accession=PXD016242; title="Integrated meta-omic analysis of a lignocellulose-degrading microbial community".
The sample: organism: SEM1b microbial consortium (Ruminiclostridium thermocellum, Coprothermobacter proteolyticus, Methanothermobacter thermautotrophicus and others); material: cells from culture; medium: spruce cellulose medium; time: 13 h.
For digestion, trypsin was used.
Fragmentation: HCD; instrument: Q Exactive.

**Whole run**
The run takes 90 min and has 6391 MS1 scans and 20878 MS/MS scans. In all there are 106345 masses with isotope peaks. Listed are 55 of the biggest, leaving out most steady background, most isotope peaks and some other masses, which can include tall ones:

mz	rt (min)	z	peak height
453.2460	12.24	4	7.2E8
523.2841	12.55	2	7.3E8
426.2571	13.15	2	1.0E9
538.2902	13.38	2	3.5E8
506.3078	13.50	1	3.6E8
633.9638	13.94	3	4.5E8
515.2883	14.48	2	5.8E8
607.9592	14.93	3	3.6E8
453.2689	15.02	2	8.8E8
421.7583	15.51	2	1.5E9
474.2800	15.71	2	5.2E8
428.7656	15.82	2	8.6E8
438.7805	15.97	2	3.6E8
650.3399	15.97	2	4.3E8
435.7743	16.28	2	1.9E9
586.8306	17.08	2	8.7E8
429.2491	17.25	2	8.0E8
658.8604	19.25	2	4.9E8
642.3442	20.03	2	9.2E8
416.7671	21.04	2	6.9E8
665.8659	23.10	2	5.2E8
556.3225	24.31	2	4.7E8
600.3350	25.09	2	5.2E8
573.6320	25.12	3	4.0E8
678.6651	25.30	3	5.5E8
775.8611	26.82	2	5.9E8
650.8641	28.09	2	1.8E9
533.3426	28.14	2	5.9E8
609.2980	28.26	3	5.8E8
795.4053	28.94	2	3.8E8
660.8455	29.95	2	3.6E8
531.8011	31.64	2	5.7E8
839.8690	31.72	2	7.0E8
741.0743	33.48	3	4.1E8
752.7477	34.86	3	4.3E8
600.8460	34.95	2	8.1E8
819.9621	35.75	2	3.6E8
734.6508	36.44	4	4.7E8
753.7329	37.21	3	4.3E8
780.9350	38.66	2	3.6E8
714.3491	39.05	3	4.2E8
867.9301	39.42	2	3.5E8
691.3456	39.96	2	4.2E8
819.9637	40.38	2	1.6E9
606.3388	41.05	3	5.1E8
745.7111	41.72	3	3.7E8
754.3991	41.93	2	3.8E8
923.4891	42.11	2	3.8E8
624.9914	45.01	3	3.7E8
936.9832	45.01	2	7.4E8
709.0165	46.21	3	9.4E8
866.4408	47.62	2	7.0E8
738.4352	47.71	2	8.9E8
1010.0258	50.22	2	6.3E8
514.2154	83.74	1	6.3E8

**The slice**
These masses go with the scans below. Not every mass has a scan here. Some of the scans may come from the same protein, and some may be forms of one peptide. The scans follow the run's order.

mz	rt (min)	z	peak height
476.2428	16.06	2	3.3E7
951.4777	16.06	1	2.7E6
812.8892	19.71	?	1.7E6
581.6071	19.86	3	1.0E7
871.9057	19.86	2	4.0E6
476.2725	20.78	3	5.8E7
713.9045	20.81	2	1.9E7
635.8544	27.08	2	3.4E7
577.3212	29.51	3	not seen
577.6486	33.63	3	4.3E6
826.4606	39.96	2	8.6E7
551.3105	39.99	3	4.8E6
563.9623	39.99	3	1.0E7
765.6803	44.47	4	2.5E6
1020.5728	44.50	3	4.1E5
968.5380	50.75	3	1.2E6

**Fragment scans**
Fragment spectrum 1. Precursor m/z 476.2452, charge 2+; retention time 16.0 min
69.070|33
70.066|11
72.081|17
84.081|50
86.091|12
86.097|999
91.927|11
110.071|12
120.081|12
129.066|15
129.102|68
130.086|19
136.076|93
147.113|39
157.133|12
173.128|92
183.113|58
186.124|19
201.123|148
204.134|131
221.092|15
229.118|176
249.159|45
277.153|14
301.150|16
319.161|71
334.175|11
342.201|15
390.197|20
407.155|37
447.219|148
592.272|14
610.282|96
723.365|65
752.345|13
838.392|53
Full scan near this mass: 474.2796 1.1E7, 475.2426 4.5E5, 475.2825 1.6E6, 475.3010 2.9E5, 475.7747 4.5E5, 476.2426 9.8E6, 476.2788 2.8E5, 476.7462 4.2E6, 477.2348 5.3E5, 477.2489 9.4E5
Proposed sequence: IDLYGADGK - 99%
From: Methyl-coenzyme M reductase II subunit beta (mrtB, P21111, Methanothermobacter thermautotrophicus)
Peak assignments:
* 84.081 = imm K-NH3
* 86.097 = imm L/I
* 129.066 = int(GA)
* 129.102 = y_1-H2O
* 130.086 = y_1-NH3
* 136.076 = imm Y
* 147.113 = y_1
* 186.124 = y_2-H2O
* 201.123 = a_2
* 204.134 = y_2
* 221.092 = int(YG)
* 229.118 = b_2
* 249.159 = int(LY-CO)
* 277.153 = int(LY)
* 301.150 = y_3-H2O
* 319.161 = y_3
* 334.175 = int(LYG)
* 342.201 = b_3
* 390.197 = y_4
* 407.155 = int(YGAD)
* 447.219 = y_5
* 592.272 = y_6-H2O
* 610.282 = y_6
* 723.365 = y_7
* 838.392 = y_8

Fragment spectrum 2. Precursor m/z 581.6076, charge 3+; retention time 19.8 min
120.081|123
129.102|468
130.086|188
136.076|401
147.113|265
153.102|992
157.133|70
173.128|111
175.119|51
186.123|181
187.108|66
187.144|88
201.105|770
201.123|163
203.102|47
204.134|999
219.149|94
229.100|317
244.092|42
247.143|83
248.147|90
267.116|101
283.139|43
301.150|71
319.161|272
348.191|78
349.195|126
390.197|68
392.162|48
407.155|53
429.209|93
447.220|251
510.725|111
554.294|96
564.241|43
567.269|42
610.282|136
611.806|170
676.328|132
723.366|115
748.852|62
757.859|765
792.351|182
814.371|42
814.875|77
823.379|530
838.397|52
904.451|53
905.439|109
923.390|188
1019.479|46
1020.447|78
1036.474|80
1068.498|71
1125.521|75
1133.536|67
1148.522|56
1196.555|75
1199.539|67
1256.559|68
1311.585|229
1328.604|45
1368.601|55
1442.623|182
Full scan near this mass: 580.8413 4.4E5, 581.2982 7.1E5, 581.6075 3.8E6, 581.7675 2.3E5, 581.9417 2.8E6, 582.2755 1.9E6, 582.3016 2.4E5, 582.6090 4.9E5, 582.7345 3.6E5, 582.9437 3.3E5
Against scan 1, the neutral mass is about 791.33 Da heavier. Recurring here: scan 1's y_1, y_2, y_3, y_4, y_5, y_6, y_7 and y_8. Moved by the same mass: scan 1's b_2 to 1020.447 (b_8 here), b_3 to 1133.536 (b_9 here).
Proposed sequence: PMYEDRIDLYGADGK - 99%
From: Methyl-coenzyme M reductase II subunit beta (mrtB, P21111, Methanothermobacter thermautotrophicus)
Peak assignments:
* 129.102 = y_1-H2O
* 130.086 = y_1-NH3
* 136.076 = imm Y
* 147.113 = y_1
* 186.123 = y_2-H2O
* 187.108 = y_2-NH3
* 201.105 = a_2
* 204.134 = y_2
* 229.100 = b_2
* 244.092 = int(GAD)
* 301.150 = y_3-H2O
* 319.161 = y_3
* 390.197 = y_4
* 392.162 = b_3
* 407.155 = int(YGAD)
* 429.209 = y_5-H2O
* 447.220 = y_5
* 510.725 = b_8++
* 554.294 = y_10++
* 564.241 = int(YEDR)
* 567.269 = b_9++
* 610.282 = y_6
* 611.806 = y_11++
* 676.328 = y_12++
* 723.366 = y_7
* 748.852 = y_13-H2O++
* 757.859 = y_13++
* 814.371 = y_14-H2O++
* 814.875 = y_14-H2O++ 13C
* 823.379 = y_14++
* 838.397 = y_8
* 1020.447 = b_8
* 1133.536 = b_9

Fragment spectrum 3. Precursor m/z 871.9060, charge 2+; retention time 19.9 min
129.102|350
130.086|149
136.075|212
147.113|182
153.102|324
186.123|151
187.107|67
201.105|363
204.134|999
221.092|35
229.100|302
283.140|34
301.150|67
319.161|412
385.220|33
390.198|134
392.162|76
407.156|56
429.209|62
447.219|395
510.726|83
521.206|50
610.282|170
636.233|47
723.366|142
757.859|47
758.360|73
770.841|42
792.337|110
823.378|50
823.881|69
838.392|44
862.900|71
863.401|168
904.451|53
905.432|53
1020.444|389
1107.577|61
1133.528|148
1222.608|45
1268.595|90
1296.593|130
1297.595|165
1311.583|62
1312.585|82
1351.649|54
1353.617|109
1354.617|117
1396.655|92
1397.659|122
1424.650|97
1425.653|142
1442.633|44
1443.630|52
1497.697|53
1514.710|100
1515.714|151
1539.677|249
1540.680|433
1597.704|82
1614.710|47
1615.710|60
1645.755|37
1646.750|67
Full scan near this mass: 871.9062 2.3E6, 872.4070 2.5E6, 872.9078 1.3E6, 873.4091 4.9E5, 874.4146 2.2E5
Same neutral mass as scan 2, in a different charge state and at about the same time. The peaks in common include that scan's y_3, y_4, y_5, y_6, y_7, y_8, y_13++ and y_14++.
Proposed sequence: PMYEDRIDLYGADGK - 99%
From: Methyl-coenzyme M reductase II subunit beta (mrtB, P21111, Methanothermobacter thermautotrophicus)
Peak assignments:
* 129.102 = y_1-H2O
* 130.086 = y_1-NH3
* 136.075 = imm Y
* 147.113 = y_1
* 186.123 = y_2-H2O
* 187.107 = y_2-NH3
* 201.105 = a_2
* 204.134 = y_2
* 221.092 = int(YG)
* 229.100 = b_2
* 301.150 = y_3-H2O
* 319.161 = y_3
* 385.220 = int(DRI)
* 390.198 = y_4
* 392.162 = b_3
* 407.156 = int(YGAD)
* 429.209 = y_5-H2O
* 447.219 = y_5
* 510.726 = b_8++
* 521.206 = b_4
* 610.282 = y_6
* 636.233 = b_5
* 723.366 = y_7
* 757.859 = y_13++
* 758.360 = y_13++ 13C
* 792.337 = b_6
* 823.378 = y_14++
* 823.881 = y_14++ 13C
* 838.392 = y_8
* 862.900 = precursor-H2O++
* 1020.444 = b_8
* 1107.577 = y_10
* 1133.528 = b_9
* 1222.608 = y_11
* 1268.595 = a_10
* 1296.593 = b_10
* 1297.595 = b_10 13C
* 1351.649 = y_12
* 1353.617 = b_11
* 1354.617 = b_11 13C
* 1396.655 = a_12
* 1397.659 = a_12 13C
* 1424.650 = b_12
* 1425.653 = b_12 13C
* 1497.697 = y_13-NH3
* 1514.710 = y_13
* 1515.714 = y_13 13C
* 1539.677 = b_13
* 1540.680 = b_13 13C
* 1645.755 = y_14
* 1646.750 = y_14 13C

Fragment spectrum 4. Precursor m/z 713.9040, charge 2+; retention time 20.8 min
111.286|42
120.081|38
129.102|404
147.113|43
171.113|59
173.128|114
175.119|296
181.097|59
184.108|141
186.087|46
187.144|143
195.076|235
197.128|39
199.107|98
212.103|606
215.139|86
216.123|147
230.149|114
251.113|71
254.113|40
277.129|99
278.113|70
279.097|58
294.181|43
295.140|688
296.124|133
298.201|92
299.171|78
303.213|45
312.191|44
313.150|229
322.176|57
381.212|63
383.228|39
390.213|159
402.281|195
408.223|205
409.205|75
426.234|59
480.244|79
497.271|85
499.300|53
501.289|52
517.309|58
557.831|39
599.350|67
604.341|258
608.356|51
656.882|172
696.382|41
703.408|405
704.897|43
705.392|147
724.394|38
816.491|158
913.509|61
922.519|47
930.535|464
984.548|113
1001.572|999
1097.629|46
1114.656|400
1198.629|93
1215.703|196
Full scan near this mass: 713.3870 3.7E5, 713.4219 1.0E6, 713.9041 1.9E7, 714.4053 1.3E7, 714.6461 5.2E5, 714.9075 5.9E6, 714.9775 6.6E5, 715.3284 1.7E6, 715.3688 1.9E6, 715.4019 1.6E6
Proposed sequence: NPTIANLVSDVKR - 99%
From: Methyl-coenzyme M reductase II subunit beta (mrtB, P21111, Methanothermobacter thermautotrophicus)
Peak assignments:
* 171.113 = int(PT-CO)
* 175.119 = y_1
* 181.097 = int(PT-H2O)
* 184.108 = a_2
* 186.087 = int(AN)
* 187.144 = int(TI-CO)
* 195.076 = b_2-NH3
* 197.128 = int(TI-H2O)
* 199.107 = int(PT)
* 212.103 = b_2
* 215.139 = int(TI)
* 294.181 = int(PTI-H2O)
* 295.140 = b_3-H2O
* 296.124 = b_3-NH3
* 299.171 = int(IAN)
* 303.213 = y_2
* 312.191 = int(PTI)
* 313.150 = b_3
* 383.228 = int(PTIA)
* 402.281 = y_3
* 408.223 = b_4-H2O
* 409.205 = b_4-NH3
* 426.234 = b_4
* 480.244 = b_5-NH3
* 497.271 = b_5
* 499.300 = y_4-H2O
* 501.289 = y_9++
* 517.309 = y_4
* 557.831 = y_10++
* 599.350 = y_11-H2O++
* 604.341 = y_5
* 608.356 = y_11++
* 656.882 = y_12++
* 703.408 = y_6
* 704.897 = precursor-H2O++
* 705.392 = precursor-NH3++
* 724.394 = b_7
* 816.491 = y_7
* 913.509 = y_8-NH3
* 930.535 = y_8
* 984.548 = y_9-NH3
* 1001.572 = y_9
* 1097.629 = y_10-NH3
* 1114.656 = y_10
* 1215.703 = y_11

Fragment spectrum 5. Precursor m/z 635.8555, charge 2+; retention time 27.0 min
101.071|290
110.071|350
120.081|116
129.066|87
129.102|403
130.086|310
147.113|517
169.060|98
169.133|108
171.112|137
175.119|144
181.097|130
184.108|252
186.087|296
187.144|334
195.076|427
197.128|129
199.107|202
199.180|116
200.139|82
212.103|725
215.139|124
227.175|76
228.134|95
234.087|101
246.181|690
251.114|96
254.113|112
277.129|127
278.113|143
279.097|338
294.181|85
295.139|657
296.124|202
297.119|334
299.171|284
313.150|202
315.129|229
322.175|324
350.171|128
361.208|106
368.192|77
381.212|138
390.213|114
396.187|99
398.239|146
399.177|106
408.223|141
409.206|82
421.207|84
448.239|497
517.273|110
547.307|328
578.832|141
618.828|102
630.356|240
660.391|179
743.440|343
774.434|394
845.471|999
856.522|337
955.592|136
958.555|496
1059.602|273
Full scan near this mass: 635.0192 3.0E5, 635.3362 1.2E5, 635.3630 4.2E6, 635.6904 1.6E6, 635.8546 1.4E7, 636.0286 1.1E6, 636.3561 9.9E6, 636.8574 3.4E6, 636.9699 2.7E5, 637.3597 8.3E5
Relative to scan 4, the neutral mass is about 156.10 Da lighter. Recurring here: that scan's b_2 and b_3. Shifted by that mass: scan 4's y_2 to 147.113 (y_1 here), y_3 to 246.181 (y_2 here), y_4 to 361.208 (y_3 here), y_5 to 448.239 (y_4 here), y_6 to 547.307 (y_5 here).
Proposed sequence: NPTIANLVSDVK - 99%
From: Methyl-coenzyme M reductase II subunit beta (mrtB, P21111, Methanothermobacter thermautotrophicus)
Peak assignments:
* 129.102 = y_1-H2O
* 130.086 = y_1-NH3
* 147.113 = y_1
* 171.112 = int(PT-CO)
* 181.097 = int(PT-H2O)
* 184.108 = a_2
* 186.087 = int(AN)
* 187.144 = int(TI-CO)
* 195.076 = b_2-NH3
* 197.128 = int(TI-H2O)
* 199.107 = int(PT)
* 200.139 = int(NL-CO)
* 212.103 = b_2
* 215.139 = int(TI)
* 228.134 = int(NL)
* 246.181 = y_2
* 295.139 = b_3-H2O
* 296.124 = b_3-NH3
* 299.171 = int(IAN)
* 313.150 = b_3
* 361.208 = y_3
* 398.239 = int(ANLV)
* 408.223 = b_4-H2O
* 409.206 = b_4-NH3
* 448.239 = y_4
* 547.307 = y_5
* 578.832 = y_11++
* 660.391 = y_6
* 774.434 = y_7
* 845.471 = y_8
* 958.555 = y_9
* 1059.602 = y_10
Probably co-isolated: EGQVLLLENVR [z=2] - y_1 175.119, b_3 315.129, y_4 517.273, y_5 630.356, y_6 743.440, y_7 856.522, y_8 955.592

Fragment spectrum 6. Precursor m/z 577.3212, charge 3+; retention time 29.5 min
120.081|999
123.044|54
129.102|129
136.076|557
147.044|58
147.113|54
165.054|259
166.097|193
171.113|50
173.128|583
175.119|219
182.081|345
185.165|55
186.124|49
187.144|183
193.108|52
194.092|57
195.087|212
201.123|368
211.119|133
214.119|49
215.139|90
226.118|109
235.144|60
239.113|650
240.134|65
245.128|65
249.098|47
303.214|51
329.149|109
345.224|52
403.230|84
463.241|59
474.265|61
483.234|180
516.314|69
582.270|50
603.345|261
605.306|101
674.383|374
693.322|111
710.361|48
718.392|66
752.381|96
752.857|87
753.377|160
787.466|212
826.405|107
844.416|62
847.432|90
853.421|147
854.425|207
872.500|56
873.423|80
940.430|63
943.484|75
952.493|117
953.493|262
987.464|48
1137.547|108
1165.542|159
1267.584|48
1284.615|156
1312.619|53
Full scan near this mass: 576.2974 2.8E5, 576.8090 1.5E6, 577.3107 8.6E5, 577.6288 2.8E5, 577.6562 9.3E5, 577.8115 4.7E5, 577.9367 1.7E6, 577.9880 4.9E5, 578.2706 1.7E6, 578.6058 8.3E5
Proposed sequence: ENGKGTVGTVIASLVER - 90%
From: a variant or close relative of Methyl-coenzyme M reductase II subunit beta (mrtB, P21111, Methanothermobacter thermautotrophicus)
Peak assignments:
* 175.119 = y_1
* 403.230 = y_3
* 463.241 = b_10-H2O++
* 516.314 = y_4
* 603.345 = y_5
* 674.383 = y_6
* 787.466 = y_7
* 826.405 = b_9-H2O
* 844.416 = b_9
* 943.484 = b_10

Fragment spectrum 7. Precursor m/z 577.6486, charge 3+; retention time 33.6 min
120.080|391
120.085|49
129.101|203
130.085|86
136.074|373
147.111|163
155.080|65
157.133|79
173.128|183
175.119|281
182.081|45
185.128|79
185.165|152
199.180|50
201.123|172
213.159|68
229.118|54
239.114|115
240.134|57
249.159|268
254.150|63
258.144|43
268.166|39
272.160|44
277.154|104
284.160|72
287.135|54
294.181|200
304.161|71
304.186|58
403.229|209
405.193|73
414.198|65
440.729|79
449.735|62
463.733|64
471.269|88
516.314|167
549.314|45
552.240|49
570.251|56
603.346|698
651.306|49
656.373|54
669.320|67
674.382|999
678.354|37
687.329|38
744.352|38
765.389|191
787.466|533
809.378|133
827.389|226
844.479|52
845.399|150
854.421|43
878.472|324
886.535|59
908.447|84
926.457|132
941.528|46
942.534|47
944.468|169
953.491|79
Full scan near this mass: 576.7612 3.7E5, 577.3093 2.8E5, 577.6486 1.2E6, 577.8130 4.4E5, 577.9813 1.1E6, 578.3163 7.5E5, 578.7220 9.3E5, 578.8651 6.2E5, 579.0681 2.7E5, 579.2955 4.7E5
Against scan 6, this peptide measures about 0.98 Da heavier. Recurring here: that scan's y_1, y_3, y_4, y_5, y_6 and y_7. Moved by the same mass: scan 6's b_9 to 845.399, b_10 to 944.468.
Proposed sequence: EN[Deamidated]GKGTVGTVIASLVER - 95%
From: a variant or close relative of Methyl-coenzyme M reductase II subunit beta (mrtB, P21111, Methanothermobacter thermautotrophicus)
Peak assignments:
* 157.133 = int(IA-CO)
* 173.128 = int(TV-CO)
* 175.119 = y_1
* 185.128 = int(IA)
* 185.165 = int(VI-CO)
* 201.123 = int(TV)
* 213.159 = int(VI)
* 229.118 = int(VE)
* 240.134 = int(GTV-H2O)
* 254.150 = int(IAS-H2O)
* 258.144 = int(GTV)
* 272.160 = int(IAS)
* 287.135 = y_2-NH3
* 304.161 = y_2
* 403.229 = y_3
* 414.198 = b_9-H2O++
* 463.733 = b_10-H2O++
* 516.314 = y_4
* 570.251 = b_6-H2O
* 603.346 = y_5
* 656.373 = y_6-H2O
* 669.320 = b_7-H2O
* 674.382 = y_6
* 687.329 = b_7
* 744.352 = b_8
* 787.466 = y_7
* 827.389 = b_9-H2O
* 845.399 = b_9
* 886.535 = y_8
* 926.457 = b_10-H2O
* 944.468 = b_10

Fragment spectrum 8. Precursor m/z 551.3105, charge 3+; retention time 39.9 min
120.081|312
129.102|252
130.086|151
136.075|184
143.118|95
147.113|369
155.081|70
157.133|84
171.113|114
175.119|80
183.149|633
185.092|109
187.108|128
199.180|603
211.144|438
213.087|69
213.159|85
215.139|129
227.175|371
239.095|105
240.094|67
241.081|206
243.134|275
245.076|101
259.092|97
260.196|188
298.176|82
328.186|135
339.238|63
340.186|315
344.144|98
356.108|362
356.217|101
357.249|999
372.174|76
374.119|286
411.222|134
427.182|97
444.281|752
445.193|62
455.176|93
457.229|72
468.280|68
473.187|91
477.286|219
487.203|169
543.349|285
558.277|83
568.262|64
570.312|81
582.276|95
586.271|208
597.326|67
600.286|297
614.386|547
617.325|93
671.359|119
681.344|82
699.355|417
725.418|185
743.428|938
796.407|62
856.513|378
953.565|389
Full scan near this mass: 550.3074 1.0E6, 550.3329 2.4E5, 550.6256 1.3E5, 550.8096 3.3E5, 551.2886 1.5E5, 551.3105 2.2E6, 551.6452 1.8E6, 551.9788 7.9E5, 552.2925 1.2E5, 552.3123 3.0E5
Proposed sequence: LLEEDVPLEAVSPLK - 99%
From: Methyl-coenzyme M reductase II subunit beta (mrtB, P21111, Methanothermobacter thermautotrophicus)
Peak assignments:
* 129.102 = y_1-H2O
* 130.086 = y_1-NH3
* 143.118 = int(AV-CO)
* 147.113 = y_1
* 171.113 = int(AV)
* 183.149 = int(PL-CO)
* 185.092 = int(SP)
* 187.108 = int(VS)
* 199.180 = a_2
* 211.144 = int(PL)
* 215.139 = int(LE-CO)
* 227.175 = b_2
* 241.081 = int(EE-H2O)
* 243.134 = int(LE)
* 245.076 = int(ED)
* 259.092 = int(EE)
* 260.196 = y_2
* 298.176 = int(SPL)
* 339.238 = y_3-H2O
* 340.186 = int(PLE)
* 344.144 = int(EDV)
* 356.108 = int(EED-H2O)
* 356.217 = b_3
* 357.249 = y_3
* 372.174 = int(LEE)
* 374.119 = int(EED)
* 411.222 = int(PLEA)
* 444.281 = y_4
* 468.280 = y_9-H2O++
* 473.187 = int(EEDV)
* 477.286 = y_9++
* 487.203 = int(LEED)
* 543.349 = y_5
* 582.276 = b_5-H2O
* 597.326 = int(PLEAVS)
* 600.286 = b_5
* 614.386 = y_6
* 671.359 = a_6
* 681.344 = b_6-H2O
* 699.355 = b_6
* 725.418 = y_7-H2O
* 743.428 = y_7
* 796.407 = b_7
* 856.513 = y_8
* 953.565 = y_9

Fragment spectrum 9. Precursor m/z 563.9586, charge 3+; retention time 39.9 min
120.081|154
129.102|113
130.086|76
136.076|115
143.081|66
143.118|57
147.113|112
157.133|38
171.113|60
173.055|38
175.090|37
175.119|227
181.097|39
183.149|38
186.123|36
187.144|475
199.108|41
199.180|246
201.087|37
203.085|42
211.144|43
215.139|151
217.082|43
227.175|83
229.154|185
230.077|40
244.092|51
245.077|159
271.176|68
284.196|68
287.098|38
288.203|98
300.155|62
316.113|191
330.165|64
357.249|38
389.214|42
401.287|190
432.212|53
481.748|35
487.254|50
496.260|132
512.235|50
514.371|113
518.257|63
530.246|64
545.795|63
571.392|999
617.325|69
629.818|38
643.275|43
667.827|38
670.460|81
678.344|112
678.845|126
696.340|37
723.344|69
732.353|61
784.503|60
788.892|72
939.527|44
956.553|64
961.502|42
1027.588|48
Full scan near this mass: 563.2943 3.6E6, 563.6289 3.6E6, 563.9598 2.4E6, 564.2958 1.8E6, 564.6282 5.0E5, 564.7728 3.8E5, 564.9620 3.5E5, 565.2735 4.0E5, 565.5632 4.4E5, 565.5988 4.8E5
Compared with scan 8, the neutral mass is about 37.94 Da heavier. Shared peaks include scan 8's b_2, y_1 and y_3. Shifted by that mass, divided by the ion's charge: scan 8's y_9++ to 496.260.
Proposed sequence: LLEEDVPLEAVSPLK plus a calcium ion in place of two protons (+37.947 Da), site not determined - 90%
From: Methyl-coenzyme M reductase II subunit beta (mrtB, P21111, Methanothermobacter thermautotrophicus)
Peak assignments:
* 129.102 = y_1-H2O
* 130.086 = y_1-NH3
* 147.113 = y_1
* 199.180 = a_2
* 227.175 = b_2
* 357.249 = y_3
* 487.254 = y_9-H2O++
* 496.260 = y_9++
* 545.795 = y_10++
* 667.827 = y_12++
* 723.344 = y_13-H2O++
* 732.353 = y_13++
* 788.892 = y_14++

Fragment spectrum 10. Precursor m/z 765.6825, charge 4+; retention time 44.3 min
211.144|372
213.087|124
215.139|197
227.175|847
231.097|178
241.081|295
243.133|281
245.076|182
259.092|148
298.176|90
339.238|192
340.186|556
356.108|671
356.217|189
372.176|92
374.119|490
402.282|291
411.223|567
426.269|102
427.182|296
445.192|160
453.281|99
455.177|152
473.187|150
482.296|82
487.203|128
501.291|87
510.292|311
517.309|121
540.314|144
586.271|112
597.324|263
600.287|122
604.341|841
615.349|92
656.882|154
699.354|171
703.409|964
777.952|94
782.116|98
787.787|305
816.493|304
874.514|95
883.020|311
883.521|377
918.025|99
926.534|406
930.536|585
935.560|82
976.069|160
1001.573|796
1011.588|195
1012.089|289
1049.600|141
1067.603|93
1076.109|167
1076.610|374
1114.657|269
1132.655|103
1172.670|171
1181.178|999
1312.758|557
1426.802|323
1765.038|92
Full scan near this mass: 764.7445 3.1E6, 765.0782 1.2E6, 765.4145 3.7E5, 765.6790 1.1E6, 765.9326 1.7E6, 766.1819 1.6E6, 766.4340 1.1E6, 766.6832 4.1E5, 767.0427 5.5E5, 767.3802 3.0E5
Against scan 8, this peptide measures about 1407.79 Da heavier. The peaks in common include that scan's b_2, b_3, b_5 and b_6. Moved by the same mass, divided by the ion's charge: that scan's y_3 to 1765.038 (y_16 here), y_9++ to 1181.178 (y_22++ here).
Proposed sequence: LLEEDVPLEAVSPLKNPTIANLVSDVKR - 99%
From: Methyl-coenzyme M reductase II subunit beta (mrtB, P21111, Methanothermobacter thermautotrophicus)
Peak assignments:
* 211.144 = int(PL)
* 215.139 = int(TI)
* 227.175 = b_2
* 231.097 = int(EE-CO)
* 241.081 = int(EE-H2O)
* 243.133 = int(LE)
* 245.076 = int(ED)
* 259.092 = int(EE)
* 298.176 = int(SPL)
* 339.238 = int(PLK)
* 340.186 = int(PLE)
* 356.108 = int(EED-H2O)
* 356.217 = b_3
* 372.176 = int(LEE)
* 374.119 = int(EED)
* 402.282 = y_3
* 411.223 = int(PLEA)
* 426.269 = int(SPLK)
* 453.281 = int(PLKN)
* 473.187 = int(EEDV)
* 487.203 = int(LEED)
* 501.291 = y_9++
* 510.292 = int(PLEAV)
* 517.309 = y_4
* 597.324 = int(PLEAVS)
* 600.287 = b_5
* 604.341 = y_5
* 656.882 = y_12++
* 699.354 = b_6
* 703.409 = y_6
* 777.952 = y_14++
* 787.787 = y_22+++
* 816.493 = y_7
* 874.514 = y_16-NH3++
* 883.020 = y_16++
* 883.521 = y_16++ 13C
* 918.025 = y_17-NH3++
* 926.534 = y_17++
* 930.536 = y_8
* 976.069 = y_18++
* 1001.573 = y_9
* 1011.588 = y_19++
* 1012.089 = y_19++ 13C
* 1067.603 = y_20-NH3++
* 1076.109 = y_20++
* 1076.610 = y_20++ 13C
* 1114.657 = y_10
* 1132.655 = y_21++
* 1172.670 = y_22-NH3++
* 1181.178 = y_22++
* 1312.758 = y_12
* 1426.802 = y_13
* 1765.038 = y_16

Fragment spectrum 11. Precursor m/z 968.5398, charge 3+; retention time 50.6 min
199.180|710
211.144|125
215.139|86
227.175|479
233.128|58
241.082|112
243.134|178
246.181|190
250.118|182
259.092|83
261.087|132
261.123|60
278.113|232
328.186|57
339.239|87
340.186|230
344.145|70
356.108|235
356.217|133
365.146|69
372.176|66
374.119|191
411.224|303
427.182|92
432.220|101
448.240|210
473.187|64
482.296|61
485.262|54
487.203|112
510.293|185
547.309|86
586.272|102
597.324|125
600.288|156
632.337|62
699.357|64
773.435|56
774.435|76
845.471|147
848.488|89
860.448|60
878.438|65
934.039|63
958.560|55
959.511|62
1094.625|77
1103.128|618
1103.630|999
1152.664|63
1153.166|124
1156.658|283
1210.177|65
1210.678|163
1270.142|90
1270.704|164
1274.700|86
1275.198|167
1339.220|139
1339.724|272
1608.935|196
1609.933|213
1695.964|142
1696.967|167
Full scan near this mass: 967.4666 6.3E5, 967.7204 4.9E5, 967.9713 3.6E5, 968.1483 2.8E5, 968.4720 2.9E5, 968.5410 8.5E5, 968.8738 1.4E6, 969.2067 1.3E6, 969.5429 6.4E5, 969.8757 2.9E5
Compared with scan 10, the neutral mass is about 156.10 Da lighter. Recurring here: that scan's b_2, b_3, b_5 and b_6. Moved by the same mass: scan 10's y_3 to 246.181 (y_2 here), y_5 to 448.240 (y_4 here), y_6 to 547.309 (y_5 here), y_8 to 774.435 (y_7 here), y_9 to 845.471 (y_8 here).
Proposed sequence: LLEEDVPLEAVSPLKNPTIANLVSDVK - 99%
From: Methyl-coenzyme M reductase II subunit beta (mrtB, P21111, Methanothermobacter thermautotrophicus)
Peak assignments:
* 199.180 = a_2
* 211.144 = int(PL)
* 215.139 = int(TI)
* 227.175 = b_2
* 241.082 = int(EE-H2O)
* 243.134 = int(LE)
* 246.181 = y_2
* 259.092 = int(EE)
* 339.239 = int(PLK)
* 340.186 = int(PLE)
* 344.145 = int(EDV)
* 356.108 = int(EED-H2O)
* 356.217 = b_3
* 372.176 = int(LEE)
* 374.119 = int(EED)
* 411.224 = int(PLEA)
* 448.240 = y_4
* 473.187 = int(EEDV)
* 485.262 = b_4
* 487.203 = int(LEED)
* 510.293 = int(PLEAV)
* 547.309 = y_5
* 597.324 = int(PLEAVS)
* 600.288 = b_5
* 699.357 = b_6
* 774.435 = y_7
* 845.471 = y_8
* 848.488 = y_16++
* 958.560 = y_9
* 1094.625 = y_21-NH3++
* 1103.128 = y_21++
* 1103.630 = y_21++ 13C
* 1152.664 = y_22++
* 1153.166 = y_22++ 13C
* 1156.658 = y_11
* 1210.177 = y_23++
* 1210.678 = y_23++ 13C
* 1270.704 = y_12
* 1274.700 = y_24++
* 1275.198 = y_24++ 13C
* 1339.220 = y_25++
* 1339.724 = y_25++ 13C
* 1608.935 = y_15
* 1609.933 = y_15 13C
* 1695.964 = y_16
* 1696.967 = y_16 13C
Probably co-isolated: NYSPYYNTIDDLKDQIVDLTVGNNK [z=3] - b_2 278.113, b_3 365.146, y_4 432.220, y_6 632.337, y_8 860.448, y_9 959.511

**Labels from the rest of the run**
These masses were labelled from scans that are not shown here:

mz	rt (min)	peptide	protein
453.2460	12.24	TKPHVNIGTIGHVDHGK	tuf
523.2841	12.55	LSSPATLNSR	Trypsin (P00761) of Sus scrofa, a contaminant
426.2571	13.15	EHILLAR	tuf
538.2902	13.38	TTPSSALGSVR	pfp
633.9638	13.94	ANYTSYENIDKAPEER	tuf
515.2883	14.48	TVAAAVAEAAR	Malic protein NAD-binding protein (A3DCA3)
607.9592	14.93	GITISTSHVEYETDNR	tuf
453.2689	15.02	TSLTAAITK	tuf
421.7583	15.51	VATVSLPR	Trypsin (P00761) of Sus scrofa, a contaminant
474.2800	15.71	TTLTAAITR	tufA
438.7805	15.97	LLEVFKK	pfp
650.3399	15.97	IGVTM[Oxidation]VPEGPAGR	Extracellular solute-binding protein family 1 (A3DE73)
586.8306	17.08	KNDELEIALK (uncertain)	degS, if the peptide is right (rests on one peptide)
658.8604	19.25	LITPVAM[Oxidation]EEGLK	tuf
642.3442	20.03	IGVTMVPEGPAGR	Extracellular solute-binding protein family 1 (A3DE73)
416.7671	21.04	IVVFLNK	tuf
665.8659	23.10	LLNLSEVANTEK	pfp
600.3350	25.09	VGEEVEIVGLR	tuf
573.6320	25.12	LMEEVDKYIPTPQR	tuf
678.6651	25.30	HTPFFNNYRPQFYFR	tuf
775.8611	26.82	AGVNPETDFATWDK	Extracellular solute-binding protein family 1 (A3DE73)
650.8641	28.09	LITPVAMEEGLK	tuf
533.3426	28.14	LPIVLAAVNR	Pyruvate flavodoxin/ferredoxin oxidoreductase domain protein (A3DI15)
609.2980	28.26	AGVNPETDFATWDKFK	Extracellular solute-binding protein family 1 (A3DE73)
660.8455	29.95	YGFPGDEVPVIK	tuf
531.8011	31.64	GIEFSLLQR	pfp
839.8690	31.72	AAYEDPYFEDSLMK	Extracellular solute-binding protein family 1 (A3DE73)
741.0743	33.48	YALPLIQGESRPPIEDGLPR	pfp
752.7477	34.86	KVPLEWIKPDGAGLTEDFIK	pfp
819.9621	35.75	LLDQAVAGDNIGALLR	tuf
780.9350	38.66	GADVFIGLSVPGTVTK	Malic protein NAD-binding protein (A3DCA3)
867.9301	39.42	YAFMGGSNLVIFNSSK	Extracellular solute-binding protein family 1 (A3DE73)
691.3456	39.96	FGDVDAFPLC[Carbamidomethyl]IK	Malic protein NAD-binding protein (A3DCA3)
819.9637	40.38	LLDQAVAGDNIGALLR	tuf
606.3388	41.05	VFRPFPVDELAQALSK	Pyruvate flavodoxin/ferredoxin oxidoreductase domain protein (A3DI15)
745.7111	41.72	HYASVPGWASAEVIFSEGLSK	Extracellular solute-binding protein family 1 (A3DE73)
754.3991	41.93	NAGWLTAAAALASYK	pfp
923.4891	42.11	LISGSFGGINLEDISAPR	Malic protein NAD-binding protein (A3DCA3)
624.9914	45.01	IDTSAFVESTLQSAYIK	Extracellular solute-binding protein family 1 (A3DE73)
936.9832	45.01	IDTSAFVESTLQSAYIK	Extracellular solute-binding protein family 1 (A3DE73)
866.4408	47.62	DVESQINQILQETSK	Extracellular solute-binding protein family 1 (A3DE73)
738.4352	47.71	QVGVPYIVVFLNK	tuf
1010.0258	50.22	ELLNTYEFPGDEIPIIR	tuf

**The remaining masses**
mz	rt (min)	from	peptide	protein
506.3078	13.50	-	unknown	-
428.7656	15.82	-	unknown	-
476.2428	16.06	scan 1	IDLYGADGK	mrtB
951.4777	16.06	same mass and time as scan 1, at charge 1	IDLYGADGK	mrtB
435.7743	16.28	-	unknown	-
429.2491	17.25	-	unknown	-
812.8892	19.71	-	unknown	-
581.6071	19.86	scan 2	PMYEDRIDLYGADGK	mrtB
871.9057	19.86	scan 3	PMYEDRIDLYGADGK	mrtB
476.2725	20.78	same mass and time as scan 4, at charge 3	NPTIANLVSDVKR	mrtB
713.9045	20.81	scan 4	NPTIANLVSDVKR	mrtB
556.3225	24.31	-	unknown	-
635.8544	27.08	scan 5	NPTIANLVSDVK	mrtB
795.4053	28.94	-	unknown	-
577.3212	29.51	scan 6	ENGKGTVGTVIASLVER	a variant or close relative of mrtB
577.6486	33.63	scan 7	EN[Deamidated]GKGTVGTVIASLVER	a variant or close relative of mrtB
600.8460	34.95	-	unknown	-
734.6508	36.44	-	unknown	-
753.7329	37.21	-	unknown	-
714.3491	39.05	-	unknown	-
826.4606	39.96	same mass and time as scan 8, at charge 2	LLEEDVPLEAVSPLK	mrtB
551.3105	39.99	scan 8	LLEEDVPLEAVSPLK	mrtB
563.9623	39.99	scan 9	LLEEDVPLEAVSPLK + a calcium ion in place of two protons (+37.947 Da) (site open)	mrtB
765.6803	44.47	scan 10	LLEEDVPLEAVSPLKNPTIANLVSDVKR	mrtB
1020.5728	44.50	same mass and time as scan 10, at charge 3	LLEEDVPLEAVSPLKNPTIANLVSDVKR	mrtB
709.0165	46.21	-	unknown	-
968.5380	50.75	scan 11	LLEEDVPLEAVSPLKNPTIANLVSDVK	mrtB
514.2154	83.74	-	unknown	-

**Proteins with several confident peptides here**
- Scans 1, 2, 3, 4, 5, 6, 7, 8, 9, 10 and 11: 8 peptides of Methyl-coenzyme M reductase II subunit beta (mrtB, P21111, Methanothermobacter thermautotrophicus) or of its close relatives.